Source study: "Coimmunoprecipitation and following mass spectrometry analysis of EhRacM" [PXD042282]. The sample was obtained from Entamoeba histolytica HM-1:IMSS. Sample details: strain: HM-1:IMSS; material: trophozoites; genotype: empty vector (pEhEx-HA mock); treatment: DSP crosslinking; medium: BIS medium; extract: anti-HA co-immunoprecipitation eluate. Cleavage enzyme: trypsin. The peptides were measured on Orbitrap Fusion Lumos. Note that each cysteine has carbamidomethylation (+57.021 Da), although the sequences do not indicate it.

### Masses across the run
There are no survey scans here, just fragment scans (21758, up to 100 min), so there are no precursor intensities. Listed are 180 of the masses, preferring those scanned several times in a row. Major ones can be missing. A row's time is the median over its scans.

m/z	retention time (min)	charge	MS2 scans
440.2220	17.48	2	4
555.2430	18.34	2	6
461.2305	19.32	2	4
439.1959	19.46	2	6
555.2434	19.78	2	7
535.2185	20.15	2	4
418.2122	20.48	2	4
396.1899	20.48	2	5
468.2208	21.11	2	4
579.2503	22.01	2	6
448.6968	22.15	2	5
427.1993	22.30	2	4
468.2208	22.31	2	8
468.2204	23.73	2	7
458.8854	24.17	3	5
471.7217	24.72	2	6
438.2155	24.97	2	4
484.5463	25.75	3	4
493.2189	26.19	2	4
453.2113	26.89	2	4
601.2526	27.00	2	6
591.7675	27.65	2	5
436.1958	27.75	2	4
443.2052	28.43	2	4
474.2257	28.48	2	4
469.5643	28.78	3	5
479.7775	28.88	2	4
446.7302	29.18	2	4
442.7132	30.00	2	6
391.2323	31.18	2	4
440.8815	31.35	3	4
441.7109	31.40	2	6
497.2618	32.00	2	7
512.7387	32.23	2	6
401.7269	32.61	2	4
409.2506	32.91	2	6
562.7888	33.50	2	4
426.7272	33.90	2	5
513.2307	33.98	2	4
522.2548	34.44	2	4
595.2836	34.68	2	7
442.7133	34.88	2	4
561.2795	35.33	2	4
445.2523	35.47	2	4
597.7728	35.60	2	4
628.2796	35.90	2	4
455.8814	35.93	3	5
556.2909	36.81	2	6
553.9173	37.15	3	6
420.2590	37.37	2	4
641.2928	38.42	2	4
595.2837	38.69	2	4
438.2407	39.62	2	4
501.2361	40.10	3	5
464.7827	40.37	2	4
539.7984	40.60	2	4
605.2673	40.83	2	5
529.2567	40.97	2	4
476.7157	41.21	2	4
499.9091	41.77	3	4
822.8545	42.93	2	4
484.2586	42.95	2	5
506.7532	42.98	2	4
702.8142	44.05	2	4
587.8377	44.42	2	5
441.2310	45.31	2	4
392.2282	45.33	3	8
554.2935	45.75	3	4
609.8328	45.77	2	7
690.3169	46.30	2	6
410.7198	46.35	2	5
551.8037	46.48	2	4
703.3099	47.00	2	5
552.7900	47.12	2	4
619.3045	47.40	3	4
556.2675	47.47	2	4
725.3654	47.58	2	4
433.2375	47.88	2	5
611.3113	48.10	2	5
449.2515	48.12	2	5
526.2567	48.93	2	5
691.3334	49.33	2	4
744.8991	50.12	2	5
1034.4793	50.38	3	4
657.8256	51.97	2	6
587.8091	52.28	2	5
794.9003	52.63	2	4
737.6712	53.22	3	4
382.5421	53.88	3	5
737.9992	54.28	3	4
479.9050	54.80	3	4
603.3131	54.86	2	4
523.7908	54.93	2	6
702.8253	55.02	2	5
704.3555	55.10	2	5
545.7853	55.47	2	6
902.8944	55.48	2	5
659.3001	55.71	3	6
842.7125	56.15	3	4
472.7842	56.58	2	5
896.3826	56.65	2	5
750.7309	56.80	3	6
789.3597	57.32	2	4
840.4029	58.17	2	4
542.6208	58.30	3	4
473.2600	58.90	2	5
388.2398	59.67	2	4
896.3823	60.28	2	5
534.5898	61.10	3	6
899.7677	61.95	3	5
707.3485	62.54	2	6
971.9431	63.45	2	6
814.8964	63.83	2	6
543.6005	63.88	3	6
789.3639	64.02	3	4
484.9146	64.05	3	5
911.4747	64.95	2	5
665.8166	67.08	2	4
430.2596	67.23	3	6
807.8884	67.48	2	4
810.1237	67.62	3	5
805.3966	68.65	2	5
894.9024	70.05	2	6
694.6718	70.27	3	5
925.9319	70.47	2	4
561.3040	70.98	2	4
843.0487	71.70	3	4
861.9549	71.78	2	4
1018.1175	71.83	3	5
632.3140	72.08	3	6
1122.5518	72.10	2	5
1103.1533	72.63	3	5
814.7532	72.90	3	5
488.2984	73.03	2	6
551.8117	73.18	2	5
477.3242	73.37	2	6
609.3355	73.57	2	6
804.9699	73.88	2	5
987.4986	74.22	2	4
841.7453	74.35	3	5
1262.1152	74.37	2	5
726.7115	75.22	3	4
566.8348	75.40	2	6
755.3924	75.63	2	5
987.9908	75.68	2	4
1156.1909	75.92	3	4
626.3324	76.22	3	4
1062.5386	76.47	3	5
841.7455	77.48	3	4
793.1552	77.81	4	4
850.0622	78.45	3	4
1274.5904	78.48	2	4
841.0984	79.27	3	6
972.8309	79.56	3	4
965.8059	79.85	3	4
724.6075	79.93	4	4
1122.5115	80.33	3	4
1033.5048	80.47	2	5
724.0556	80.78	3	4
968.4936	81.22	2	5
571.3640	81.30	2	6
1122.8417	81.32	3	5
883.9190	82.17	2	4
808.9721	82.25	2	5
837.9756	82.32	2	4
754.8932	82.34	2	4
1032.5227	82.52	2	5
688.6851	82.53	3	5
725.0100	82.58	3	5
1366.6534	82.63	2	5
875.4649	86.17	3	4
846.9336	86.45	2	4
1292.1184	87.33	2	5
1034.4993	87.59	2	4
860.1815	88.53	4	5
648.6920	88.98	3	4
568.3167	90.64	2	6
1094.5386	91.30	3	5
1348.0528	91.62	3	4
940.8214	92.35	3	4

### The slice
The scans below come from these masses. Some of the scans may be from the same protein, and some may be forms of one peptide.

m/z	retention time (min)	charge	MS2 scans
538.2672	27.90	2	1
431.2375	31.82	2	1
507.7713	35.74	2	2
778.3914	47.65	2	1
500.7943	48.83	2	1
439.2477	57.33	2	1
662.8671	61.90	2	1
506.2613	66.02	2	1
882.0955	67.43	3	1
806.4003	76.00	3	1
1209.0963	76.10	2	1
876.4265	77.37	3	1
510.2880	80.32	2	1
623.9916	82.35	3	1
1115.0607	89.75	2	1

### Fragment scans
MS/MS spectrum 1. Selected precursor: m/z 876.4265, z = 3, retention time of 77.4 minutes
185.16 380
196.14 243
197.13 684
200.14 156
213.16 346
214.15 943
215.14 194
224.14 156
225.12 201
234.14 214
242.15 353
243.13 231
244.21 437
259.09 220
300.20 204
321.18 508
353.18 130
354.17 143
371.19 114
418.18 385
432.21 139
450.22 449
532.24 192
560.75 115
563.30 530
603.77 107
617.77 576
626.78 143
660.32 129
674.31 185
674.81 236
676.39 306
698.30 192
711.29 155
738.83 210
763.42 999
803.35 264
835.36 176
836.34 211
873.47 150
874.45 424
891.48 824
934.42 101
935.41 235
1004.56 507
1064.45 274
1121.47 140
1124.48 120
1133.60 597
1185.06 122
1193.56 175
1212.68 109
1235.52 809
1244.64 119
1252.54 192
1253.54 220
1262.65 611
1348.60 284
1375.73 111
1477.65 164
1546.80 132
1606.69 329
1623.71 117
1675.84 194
Likeliest peptide: QIESEEHVEGNIEEIQSLLESSK [99%]
Assignments:
a2+: 214.15
internal IE-CO: 215.14
b2-H2O+: 224.14
b2-NH3+: 225.12
y2+: 234.14
b2+: 242.15
internal IE: 243.13
internal EE: 259.09
y3+: 321.18
b3-H2O+: 353.18
b3-NH3+: 354.17
b3+: 371.19
b7-H2O++: 418.18
y4-H2O+: 432.21
y4+: 450.22
b9-H2O++: 532.24
b10-H2O++: 560.75
y5+: 563.30
b11-H2O++: 617.77
b11++: 626.78
b12-H2O++: 674.31
b12-NH3++: 674.81
y6+: 676.39
b6-H2O+: 698.30
b13-H2O++: 738.83
y7+: 763.42
b14-H2O++: 803.35
b7-H2O+: 835.36
b7-NH3+: 836.34
y8-H2O+: 873.47
y8-NH3+: 874.45
y8+: 891.48
b8-H2O+: 934.42
b8-NH3+: 935.41
y9+: 1004.56
b9-NH3+: 1064.45
b10-NH3+: 1121.47
y10+: 1133.60
y21-NH3++: 1185.06
y21++: 1193.56
b11-NH3+: 1235.52
y11-H2O+: 1244.64
b11+: 1252.54
b11+ 13C: 1253.54
y11+: 1262.65
b12-NH3+: 1348.60
y12+: 1375.73
b13-NH3+: 1477.65
y14+: 1546.80
b14-NH3+: 1606.69
b14+: 1623.71
y15+: 1675.84

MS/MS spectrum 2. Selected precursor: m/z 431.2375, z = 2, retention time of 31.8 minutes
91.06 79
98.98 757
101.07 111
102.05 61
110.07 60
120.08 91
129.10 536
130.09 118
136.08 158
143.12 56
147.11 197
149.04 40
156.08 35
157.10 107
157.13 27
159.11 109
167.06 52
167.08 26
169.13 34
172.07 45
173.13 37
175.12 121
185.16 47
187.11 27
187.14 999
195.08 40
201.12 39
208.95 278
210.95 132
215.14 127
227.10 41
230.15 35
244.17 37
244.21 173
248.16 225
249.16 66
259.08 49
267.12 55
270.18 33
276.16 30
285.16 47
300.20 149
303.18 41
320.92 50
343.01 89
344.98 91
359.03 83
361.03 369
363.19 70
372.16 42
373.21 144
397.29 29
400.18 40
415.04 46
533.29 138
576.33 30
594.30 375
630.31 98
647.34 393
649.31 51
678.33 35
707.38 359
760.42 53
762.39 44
Likeliest peptide: TLNGLDTK [99%]
Assignments:
y1-H2O+: 129.10
y1-NH3+: 130.09
y1+: 147.11
a2+: 187.14
b2+: 215.14
y2-H2O+: 230.15
y2+: 248.16
internal LNG: 285.16
y3+: 363.19
internal NGLD: 400.18
y5+: 533.29
y6-NH3+: 630.31
y6+: 647.34
y7+: 760.42

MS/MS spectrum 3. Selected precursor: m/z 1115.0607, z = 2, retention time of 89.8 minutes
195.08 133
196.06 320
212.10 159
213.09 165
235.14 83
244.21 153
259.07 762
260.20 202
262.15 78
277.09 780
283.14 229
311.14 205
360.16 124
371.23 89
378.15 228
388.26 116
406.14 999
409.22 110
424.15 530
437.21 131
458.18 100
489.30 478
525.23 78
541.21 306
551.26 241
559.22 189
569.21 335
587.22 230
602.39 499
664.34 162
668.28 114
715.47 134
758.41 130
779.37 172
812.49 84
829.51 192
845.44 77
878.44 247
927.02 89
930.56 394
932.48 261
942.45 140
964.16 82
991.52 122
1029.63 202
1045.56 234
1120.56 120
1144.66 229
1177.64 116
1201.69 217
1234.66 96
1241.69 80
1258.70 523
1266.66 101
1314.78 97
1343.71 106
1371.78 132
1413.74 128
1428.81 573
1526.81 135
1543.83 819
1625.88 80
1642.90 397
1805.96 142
Likeliest peptide: EM(+15.99)FYVDGLNDVTNILTQLK [99%]
Assignments:
b2-CH4SO+: 213.09
b2-H2O+: 259.07
y2+: 260.20
b2+: 277.09
internal FY-CO: 283.14
internal FY: 311.14
b3-CH4SO+: 360.16
y3-NH3+: 371.23
y3+: 388.26
b3-H2O+: 406.14
b3+: 424.15
internal M(+15.99)FY: 458.18
y4+: 489.30
internal FYVD: 525.23
a4+: 559.22
b4-H2O+: 569.21
b4+: 587.22
y5+: 602.39
b5-H2O+: 668.28
y6+: 715.47
y7-NH3+: 812.49
y7+: 829.51
y8+: 930.56
y9+: 1029.63
y10+: 1144.66
y11+: 1258.70
y12+: 1371.78
y13+: 1428.81
y14-NH3+: 1526.81
y14+: 1543.83
y15-NH3+: 1625.88
y15+: 1642.90
y16+: 1805.96

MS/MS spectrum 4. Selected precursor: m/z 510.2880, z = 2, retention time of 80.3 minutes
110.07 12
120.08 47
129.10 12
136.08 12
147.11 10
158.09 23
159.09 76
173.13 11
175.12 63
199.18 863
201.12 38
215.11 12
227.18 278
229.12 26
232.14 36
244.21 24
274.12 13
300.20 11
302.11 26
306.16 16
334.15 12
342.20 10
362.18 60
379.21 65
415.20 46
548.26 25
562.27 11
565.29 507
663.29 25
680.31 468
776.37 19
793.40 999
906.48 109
Likeliest peptide: LIIDWFGR [99%]
Assignments:
immonium F: 120.08
y1-NH3+: 158.09
immonium W: 159.09
y1+: 175.12
a2+: 199.18
internal ID-CO: 201.12
y2-NH3+: 215.11
b2+: 227.18
internal ID: 229.12
y2+: 232.14
internal DW-CO: 274.12
internal DW: 302.11
internal WF-CO: 306.16
internal WF: 334.15
internal IID: 342.20
y3-NH3+: 362.18
y3+: 379.21
internal IDW: 415.20
y4-NH3+: 548.26
internal IDWF: 562.27
y4+: 565.29
y5-NH3+: 663.29
y5+: 680.31
y6-NH3+: 776.37
y6+: 793.40
y7+: 906.48

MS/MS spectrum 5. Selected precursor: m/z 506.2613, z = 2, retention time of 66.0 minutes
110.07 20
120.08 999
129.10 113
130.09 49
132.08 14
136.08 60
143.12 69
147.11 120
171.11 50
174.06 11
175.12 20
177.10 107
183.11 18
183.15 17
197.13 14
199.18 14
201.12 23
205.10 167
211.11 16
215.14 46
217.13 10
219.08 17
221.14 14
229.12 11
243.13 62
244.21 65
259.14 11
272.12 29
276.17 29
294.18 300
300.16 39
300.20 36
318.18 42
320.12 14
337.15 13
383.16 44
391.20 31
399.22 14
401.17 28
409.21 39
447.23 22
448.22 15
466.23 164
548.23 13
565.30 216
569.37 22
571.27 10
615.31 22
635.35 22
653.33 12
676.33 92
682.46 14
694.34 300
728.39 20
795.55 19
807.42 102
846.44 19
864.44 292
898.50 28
Likeliest peptide: FGIEVGDFK [99%]
Assignments:
immonium F: 120.08
y1-H2O+: 129.10
y1-NH3+: 130.09
internal GI-CO: 143.12
y1+: 147.11
internal GI: 171.11
a2+: 177.10
internal EV-CO: 201.12
b2+: 205.10
internal EV-H2O: 211.11
internal IE-CO: 215.14
internal EV: 229.12
internal IE: 243.13
internal VGD: 272.12
y2-H2O+: 276.17
y2+: 294.18
internal GIE: 300.16
b3+: 318.18
internal GDF: 320.12
y3-H2O+: 391.20
internal GIEV: 399.22
internal EVGD: 401.17
y3+: 409.21
b4+: 447.23
y4-H2O+: 448.22
y4+: 466.23
y5+: 565.30
y6-H2O+: 676.33
y6+: 694.34
y7+: 807.42
y8-H2O+: 846.44
y8+: 864.44

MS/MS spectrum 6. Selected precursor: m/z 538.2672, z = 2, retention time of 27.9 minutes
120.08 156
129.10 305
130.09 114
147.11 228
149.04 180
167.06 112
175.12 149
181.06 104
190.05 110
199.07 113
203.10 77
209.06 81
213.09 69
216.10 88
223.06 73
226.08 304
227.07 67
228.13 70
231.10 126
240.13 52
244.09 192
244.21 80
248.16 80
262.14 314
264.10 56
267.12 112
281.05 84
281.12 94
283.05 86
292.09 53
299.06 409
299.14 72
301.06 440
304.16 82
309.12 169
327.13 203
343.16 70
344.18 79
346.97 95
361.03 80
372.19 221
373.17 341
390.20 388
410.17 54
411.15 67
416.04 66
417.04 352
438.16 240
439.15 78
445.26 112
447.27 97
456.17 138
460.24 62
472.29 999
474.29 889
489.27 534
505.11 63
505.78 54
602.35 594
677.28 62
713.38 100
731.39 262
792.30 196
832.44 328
Likeliest peptide: ENTELVQDK [99%]
Assignments:
y1-H2O+: 129.10
y1-NH3+: 130.09
y1+: 147.11
a2+: 216.10
b2-H2O+: 226.08
b2-NH3+: 227.07
b2+: 244.09
y2+: 262.14
b3-H2O+: 327.13
internal VQD: 343.16
internal TEL: 344.18
y3-H2O+: 372.19
y3-NH3+: 373.17
y3+: 390.20
b4-H2O+: 456.17
y4+: 489.27
y5+: 602.35
y6-H2O+: 713.38
y6+: 731.39
y7+: 832.44

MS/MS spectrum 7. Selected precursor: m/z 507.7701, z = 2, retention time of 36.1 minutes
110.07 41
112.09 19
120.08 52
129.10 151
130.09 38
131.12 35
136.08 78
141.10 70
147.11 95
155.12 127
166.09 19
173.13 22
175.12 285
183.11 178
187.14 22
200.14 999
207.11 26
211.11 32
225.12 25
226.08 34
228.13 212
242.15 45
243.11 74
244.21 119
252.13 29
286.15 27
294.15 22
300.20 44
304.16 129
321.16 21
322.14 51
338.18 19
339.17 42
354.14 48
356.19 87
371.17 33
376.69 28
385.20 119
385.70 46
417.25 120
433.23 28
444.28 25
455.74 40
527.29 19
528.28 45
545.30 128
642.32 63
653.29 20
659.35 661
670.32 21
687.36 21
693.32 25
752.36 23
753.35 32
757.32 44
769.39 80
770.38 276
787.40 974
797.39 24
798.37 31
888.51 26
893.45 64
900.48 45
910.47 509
Likeliest peptide: NLQNQLER [99%]
Assignments:
immonium R-NH3: 112.09
y1+: 175.12
a2+: 200.14
b2-NH3+: 211.11
b2+: 228.13
internal LQ: 242.15
internal QN: 243.11
y2-H2O+: 286.15
y2+: 304.16
b3-H2O+: 338.18
b3-NH3+: 339.17
b3+: 356.19
internal QNQ: 371.17
y6-H2O++: 385.20
y3+: 417.25
y4-H2O+: 527.29
y4-NH3+: 528.28
y4+: 545.30
y5-NH3+: 642.32
y5+: 659.35
y6-H2O+: 769.39
y6-NH3+: 770.38
y6+: 787.40
y7+: 900.48

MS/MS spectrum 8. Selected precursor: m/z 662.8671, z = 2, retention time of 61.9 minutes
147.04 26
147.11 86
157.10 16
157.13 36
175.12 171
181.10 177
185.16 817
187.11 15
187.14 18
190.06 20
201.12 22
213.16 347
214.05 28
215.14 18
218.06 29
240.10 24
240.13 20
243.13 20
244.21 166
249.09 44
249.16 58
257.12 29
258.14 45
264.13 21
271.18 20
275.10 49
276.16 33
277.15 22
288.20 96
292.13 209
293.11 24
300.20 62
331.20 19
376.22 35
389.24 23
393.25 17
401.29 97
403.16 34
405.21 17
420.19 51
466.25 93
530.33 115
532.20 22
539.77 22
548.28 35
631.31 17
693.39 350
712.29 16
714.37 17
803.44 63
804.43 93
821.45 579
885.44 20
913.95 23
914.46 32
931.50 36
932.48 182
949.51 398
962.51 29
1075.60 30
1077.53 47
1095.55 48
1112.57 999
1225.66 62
Likeliest peptide: VIYQQYEILR [99%]
Assignments:
y1+: 175.12
a2+: 185.16
b2+: 213.16
internal EI-CO: 215.14
internal EI: 243.13
internal IY-CO: 249.16
internal QQ: 257.12
internal YQ-CO: 264.13
y2-NH3+: 271.18
internal YE-H2O: 275.10
internal IY: 277.15
y2+: 288.20
internal YQ: 292.13
internal YE: 293.11
b3+: 376.22
y3+: 401.29
internal IYQ: 405.21
internal YQQ: 420.19
y7-H2O++: 466.25
y4+: 530.33
y8-NH3++: 548.28
y5+: 693.39
y6-H2O+: 803.44
y6-NH3+: 804.43
y6+: 821.45
y7-H2O+: 931.50
y7-NH3+: 932.48
y7+: 949.51
y8-NH3+: 1095.55
y8+: 1112.57
y9+: 1225.66

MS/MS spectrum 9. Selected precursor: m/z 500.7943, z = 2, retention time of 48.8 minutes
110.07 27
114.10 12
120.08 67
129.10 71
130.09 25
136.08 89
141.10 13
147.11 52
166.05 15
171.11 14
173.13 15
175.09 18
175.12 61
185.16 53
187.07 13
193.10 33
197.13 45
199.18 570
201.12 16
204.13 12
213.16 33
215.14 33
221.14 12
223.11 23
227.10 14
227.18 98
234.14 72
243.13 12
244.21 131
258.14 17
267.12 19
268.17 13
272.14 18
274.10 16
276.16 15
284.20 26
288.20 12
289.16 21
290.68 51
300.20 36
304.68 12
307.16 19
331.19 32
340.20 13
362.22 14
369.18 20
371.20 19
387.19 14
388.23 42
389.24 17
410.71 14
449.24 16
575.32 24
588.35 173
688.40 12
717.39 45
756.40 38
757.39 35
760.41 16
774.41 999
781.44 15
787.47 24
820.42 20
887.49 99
Likeliest peptide: LIGESIVNR [99%]
Assignments:
internal IG: 171.11
internal SI-CO: 173.13
y1+: 175.12
internal IV-CO: 185.16
internal GE: 187.07
a2+: 199.18
internal SI: 201.12
internal IV: 213.16
b2+: 227.18
y2-NH3+: 272.14
internal GES: 274.10
b3+: 284.20
y2+: 289.16
y3-NH3+: 371.20
internal IGES: 387.19
y3+: 388.23
y5+: 588.35
y6+: 717.39
y7-H2O+: 756.40
y7-NH3+: 757.39
y7+: 774.41
y8+: 887.49

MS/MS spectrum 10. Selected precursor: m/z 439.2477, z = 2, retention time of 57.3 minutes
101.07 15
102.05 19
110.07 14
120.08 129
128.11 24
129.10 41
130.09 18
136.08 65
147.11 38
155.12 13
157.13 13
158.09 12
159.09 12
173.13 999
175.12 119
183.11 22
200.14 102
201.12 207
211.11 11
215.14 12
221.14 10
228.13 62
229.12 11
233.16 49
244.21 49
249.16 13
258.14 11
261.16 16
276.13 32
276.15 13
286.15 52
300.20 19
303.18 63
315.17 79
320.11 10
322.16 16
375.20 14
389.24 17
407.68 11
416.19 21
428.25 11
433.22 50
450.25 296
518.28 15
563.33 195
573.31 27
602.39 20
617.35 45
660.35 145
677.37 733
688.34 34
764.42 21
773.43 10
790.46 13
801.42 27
Likeliest peptide: SLNIFQR [99%]
Assignments:
immonium Q: 101.07
immonium F: 120.08
y1-NH3+: 158.09
a2+: 173.13
y1+: 175.12
b2-H2O+: 183.11
internal LN-CO: 200.14
b2+: 201.12
internal LN: 228.13
internal FQ: 276.13
y2-NH3+: 286.15
y2+: 303.18
b3+: 315.17
internal NIF: 375.20
b4+: 428.25
y3-NH3+: 433.22
y3+: 450.25
y4+: 563.33
y5-NH3+: 660.35
y5+: 677.37
y6-NH3+: 773.43
y6+: 790.46
Apparently also in the isolation window: LFVELEK, 2+, precursor 439.26. Ions: y1+ 147.11, b2+ 261.16, y2+ 276.15, y3+ 389.24, y4+ 518.28, y5+ 617.35, y6+ 764.42

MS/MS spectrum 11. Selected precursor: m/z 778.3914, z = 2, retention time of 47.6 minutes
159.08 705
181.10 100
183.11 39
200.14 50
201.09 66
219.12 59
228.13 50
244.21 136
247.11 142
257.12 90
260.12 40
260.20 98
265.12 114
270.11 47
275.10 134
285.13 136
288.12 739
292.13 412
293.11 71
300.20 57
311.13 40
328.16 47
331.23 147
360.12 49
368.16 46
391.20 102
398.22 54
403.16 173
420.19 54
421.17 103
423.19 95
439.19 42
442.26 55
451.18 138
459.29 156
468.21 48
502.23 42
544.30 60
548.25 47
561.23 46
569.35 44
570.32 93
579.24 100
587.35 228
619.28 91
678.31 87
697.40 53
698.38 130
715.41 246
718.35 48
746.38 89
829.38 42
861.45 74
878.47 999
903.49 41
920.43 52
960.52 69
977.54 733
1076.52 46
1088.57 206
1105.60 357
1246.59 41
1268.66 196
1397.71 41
Likeliest peptide: SAEYQVYQQQALK [99%]
Assignments:
b2+: 159.08
internal QV-CO: 200.14
internal AE: 201.09
internal QV: 228.13
internal QQ: 257.12
a3+: 260.12
y2+: 260.20
internal EY-CO: 265.12
b3-H2O+: 270.11
internal EY-H2O: 275.10
b3+: 288.12
internal YQ: 292.13
internal EY: 293.11
internal QQA: 328.16
y3+: 331.23
internal YQV: 391.20
internal EYQ-H2O: 403.16
internal YQQ: 420.19
internal EYQ: 421.17
a4+: 423.19
y4-NH3+: 442.26
b4+: 451.18
y4+: 459.29
internal YQQQ: 548.25
b5-H2O+: 561.23
y5-NH3+: 570.32
b5+: 579.24
y5+: 587.35
b6+: 678.31
y6-NH3+: 698.38
y6+: 715.41
y7-NH3+: 861.45
y7+: 878.47
y8-NH3+: 960.52
y8+: 977.54
y9-NH3+: 1088.57
y9+: 1105.60
y10+: 1268.66
y11+: 1397.71

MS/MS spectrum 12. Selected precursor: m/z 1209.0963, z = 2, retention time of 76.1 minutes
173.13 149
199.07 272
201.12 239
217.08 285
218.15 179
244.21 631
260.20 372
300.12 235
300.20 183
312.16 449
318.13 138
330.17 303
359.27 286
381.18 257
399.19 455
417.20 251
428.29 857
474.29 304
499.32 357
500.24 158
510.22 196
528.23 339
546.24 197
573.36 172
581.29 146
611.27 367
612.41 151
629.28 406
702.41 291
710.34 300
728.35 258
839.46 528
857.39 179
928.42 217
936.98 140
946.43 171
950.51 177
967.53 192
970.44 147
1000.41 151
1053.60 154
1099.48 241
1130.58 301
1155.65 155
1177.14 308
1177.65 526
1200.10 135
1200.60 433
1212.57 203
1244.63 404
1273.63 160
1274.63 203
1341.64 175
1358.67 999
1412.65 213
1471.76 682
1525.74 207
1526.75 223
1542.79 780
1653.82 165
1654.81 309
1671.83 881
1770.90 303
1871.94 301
Likeliest peptide: ESLSETVEAINNYQHEVDVLK [99%]
Assignments:
internal SL-CO: 173.13
b2-H2O+: 199.07
internal SL: 201.12
b2+: 217.08
y2+: 260.20
internal SET-H2O: 300.12
b3-H2O+: 312.16
internal SET: 318.13
b3+: 330.17
y3+: 359.27
b4-H2O+: 399.19
b4+: 417.20
y4+: 474.29
b5-H2O+: 528.23
b5+: 546.24
y5+: 573.36
b6-H2O+: 629.28
y6+: 702.41
b7-H2O+: 728.35
y7+: 839.46
b8-H2O+: 857.39
b9-H2O+: 928.42
b9+: 946.43
y8+: 967.53
y9+: 1130.58
prec-H2O++: 1200.10
y10+: 1244.63
y11-NH3+: 1341.64
y11+: 1358.67
y12+: 1471.76
y13+: 1542.79
y14-H2O+: 1653.82
y14-NH3+: 1654.81
y14+: 1671.83
y15+: 1770.90
y16+: 1871.94

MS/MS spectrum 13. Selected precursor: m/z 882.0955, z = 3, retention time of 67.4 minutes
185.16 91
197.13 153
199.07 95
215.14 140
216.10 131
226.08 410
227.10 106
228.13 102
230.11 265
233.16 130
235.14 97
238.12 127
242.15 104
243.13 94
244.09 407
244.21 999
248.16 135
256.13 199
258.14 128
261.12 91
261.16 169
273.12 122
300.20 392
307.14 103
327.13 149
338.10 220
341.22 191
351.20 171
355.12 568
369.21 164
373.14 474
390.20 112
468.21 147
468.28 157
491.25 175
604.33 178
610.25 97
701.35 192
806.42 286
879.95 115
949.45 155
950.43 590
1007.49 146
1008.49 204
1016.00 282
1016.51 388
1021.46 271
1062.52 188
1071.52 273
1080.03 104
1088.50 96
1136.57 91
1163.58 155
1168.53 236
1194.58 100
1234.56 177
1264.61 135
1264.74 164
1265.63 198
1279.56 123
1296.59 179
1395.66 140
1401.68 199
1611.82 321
Likeliest peptide: ENELQGNTFPIHTTLTEDITNEK [99%]
Assignments:
internal TL-H2O: 197.13
internal TL: 215.14
a2+: 216.10
b2-H2O+: 226.08
internal LQ: 242.15
internal EL: 243.13
b2+: 244.09
y2-H2O+: 258.14
internal GNT: 273.12
b3-H2O+: 355.12
b3+: 373.14
y3+: 390.20
b4-H2O+: 468.21
y4+: 491.25
y5+: 604.33
y12++: 701.35
y14++: 806.42
y15++: 879.95
y8+: 949.45
y18-NH3++: 1007.49
y18++: 1016.00
y18++ 13C: 1016.51
y9+: 1062.52
y19-NH3++: 1071.52
y19++: 1080.03
y20++: 1136.57
y10+: 1163.58
y12+: 1401.68
y14+: 1611.82

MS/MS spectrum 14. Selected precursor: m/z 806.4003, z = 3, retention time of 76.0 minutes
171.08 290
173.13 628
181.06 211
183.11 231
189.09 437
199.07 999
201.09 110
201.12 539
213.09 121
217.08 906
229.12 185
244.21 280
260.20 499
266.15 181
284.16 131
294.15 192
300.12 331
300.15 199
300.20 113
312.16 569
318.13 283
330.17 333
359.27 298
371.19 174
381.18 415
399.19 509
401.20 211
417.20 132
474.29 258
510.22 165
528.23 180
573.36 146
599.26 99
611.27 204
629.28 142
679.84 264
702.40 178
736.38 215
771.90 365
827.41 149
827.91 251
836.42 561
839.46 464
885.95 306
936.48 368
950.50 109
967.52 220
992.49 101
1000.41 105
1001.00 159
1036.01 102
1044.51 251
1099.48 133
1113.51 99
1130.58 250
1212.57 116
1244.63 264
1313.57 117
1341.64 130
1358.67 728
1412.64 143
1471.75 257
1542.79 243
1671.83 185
The same neutral mass as scan 12, at another charge and at about the same time. Recurring here: that scan's y7+, y8+, y9+, y10+, y11+, y12+, y13+ and y14+.
Likeliest peptide: ESLSETVEAINNYQHEVDVLK [99%]
Assignments:
internal SL-CO: 173.13
internal SL-H2O: 183.11
a2+: 189.09
b2-H2O+: 199.07
internal EA: 201.09
internal SL: 201.12
b2+: 217.08
internal VE: 229.12
y2+: 260.20
internal SET-H2O: 300.12
internal VEA: 300.15
b3-H2O+: 312.16
internal SET: 318.13
b3+: 330.17
y3+: 359.27
b4-H2O+: 399.19
internal TVEA: 401.20
b4+: 417.20
y4+: 474.29
b5-H2O+: 528.23
y5+: 573.36
b6-H2O+: 629.28
y11++: 679.84
y6+: 702.40
y12++: 736.38
y13++: 771.90
y14-H2O++: 827.41
y14-NH3++: 827.91
y14++: 836.42
y7+: 839.46
y15++: 885.95
y16++: 936.48
y8-NH3+: 950.50
y8+: 967.52
y17-NH3++: 992.49
y17++: 1001.00
y18-NH3++: 1036.01
y18++: 1044.51
y9+: 1130.58
y10+: 1244.63
y11-NH3+: 1341.64
y11+: 1358.67
y12+: 1471.75
y13+: 1542.79
y14+: 1671.83

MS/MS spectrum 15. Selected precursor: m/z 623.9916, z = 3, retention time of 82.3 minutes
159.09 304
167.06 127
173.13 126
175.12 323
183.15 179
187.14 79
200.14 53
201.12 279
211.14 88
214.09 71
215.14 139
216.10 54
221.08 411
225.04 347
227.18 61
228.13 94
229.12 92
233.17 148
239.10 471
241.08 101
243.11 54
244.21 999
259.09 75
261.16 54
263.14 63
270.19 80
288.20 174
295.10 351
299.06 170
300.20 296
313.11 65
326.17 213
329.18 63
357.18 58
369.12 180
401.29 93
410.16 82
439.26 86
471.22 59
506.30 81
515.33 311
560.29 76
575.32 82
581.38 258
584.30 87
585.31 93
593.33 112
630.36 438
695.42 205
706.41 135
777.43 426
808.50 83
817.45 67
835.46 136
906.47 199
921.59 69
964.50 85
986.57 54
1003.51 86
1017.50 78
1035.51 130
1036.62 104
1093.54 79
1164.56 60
Likeliest peptide: KTYISLEEEFDNLLR [99%]
Assignments:
y1+: 175.12
y2-H2O+: 270.19
y2+: 288.20
y3+: 401.29
b4+: 506.30
y4+: 515.33
b5-H2O+: 575.32
b5+: 593.33
y5+: 630.36
b6+: 706.41
y6+: 777.43
b7-H2O+: 817.45
b7+: 835.46
y7+: 906.47
b8+: 964.50
y8-H2O+: 1017.50
y8+: 1035.51
b9+: 1093.54
y9+: 1164.56

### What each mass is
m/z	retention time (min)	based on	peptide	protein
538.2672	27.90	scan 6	ENTELVQDK	Calponin-homology (CH) domain-containing protein (C4M4E1)
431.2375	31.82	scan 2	TLNGLDTK	Calponin-homology (CH) domain-containing protein (C4M4E1)
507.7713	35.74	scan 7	NLQNQLER	Calponin-homology (CH) domain-containing protein (C4M4E1)
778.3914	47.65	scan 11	SAEYQVYQQQALK	Calponin-homology (CH) domain-containing protein (C4M4E1)
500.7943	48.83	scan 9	LIGESIVNR	Calponin-homology (CH) domain-containing protein (C4M4E1)
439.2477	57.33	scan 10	SLNIFQR	Calponin-homology (CH) domain-containing protein (C4M4E1)
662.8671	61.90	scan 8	VIYQQYEILR	Calponin-homology (CH) domain-containing protein (C4M4E1)
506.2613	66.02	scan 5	FGIEVGDFK	Calponin-homology (CH) domain-containing protein (C4M4E1)
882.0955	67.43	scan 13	ENELQGNTFPIHTTLTEDITNEK	Uncharacterized protein (B1N2D5)
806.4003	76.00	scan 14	ESLSETVEAINNYQHEVDVLK	Calponin-homology (CH) domain-containing protein (C4M4E1)
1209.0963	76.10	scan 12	ESLSETVEAINNYQHEVDVLK	Calponin-homology (CH) domain-containing protein (C4M4E1)
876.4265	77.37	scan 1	QIESEEHVEGNIEEIQSLLESSK	Calponin-homology (CH) domain-containing protein (C4M4E1)
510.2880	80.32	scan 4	LIIDWFGR	Calponin-homology (CH) domain-containing protein (C4M4E1)
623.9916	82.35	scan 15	KTYISLEEEFDNLLR	Calponin-homology (CH) domain-containing protein (C4M4E1)
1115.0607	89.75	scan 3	EM(+15.99)FYVDGLNDVTNILTQLK	Uncharacterized protein (B1N2D5)

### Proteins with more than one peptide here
- Scans 1, 2, 4, 5, 6, 7, 8, 9, 10, 11, 12, 14 and 15: 12 peptides of Calponin-homology (CH) domain-containing protein (EHI_156420, C4M4E1). These scans cover residues 25-34, 76-88, 113-129, 134-169, 174-196, 209-216, 226-234, 291-307 and 341-347 of its 401 residues.
- Scans 3 and 13: 2 peptides of Uncharacterized protein (EHI_153030, B1N2D5). These scans cover residues 57-79 and 623-641 of its 690 residues.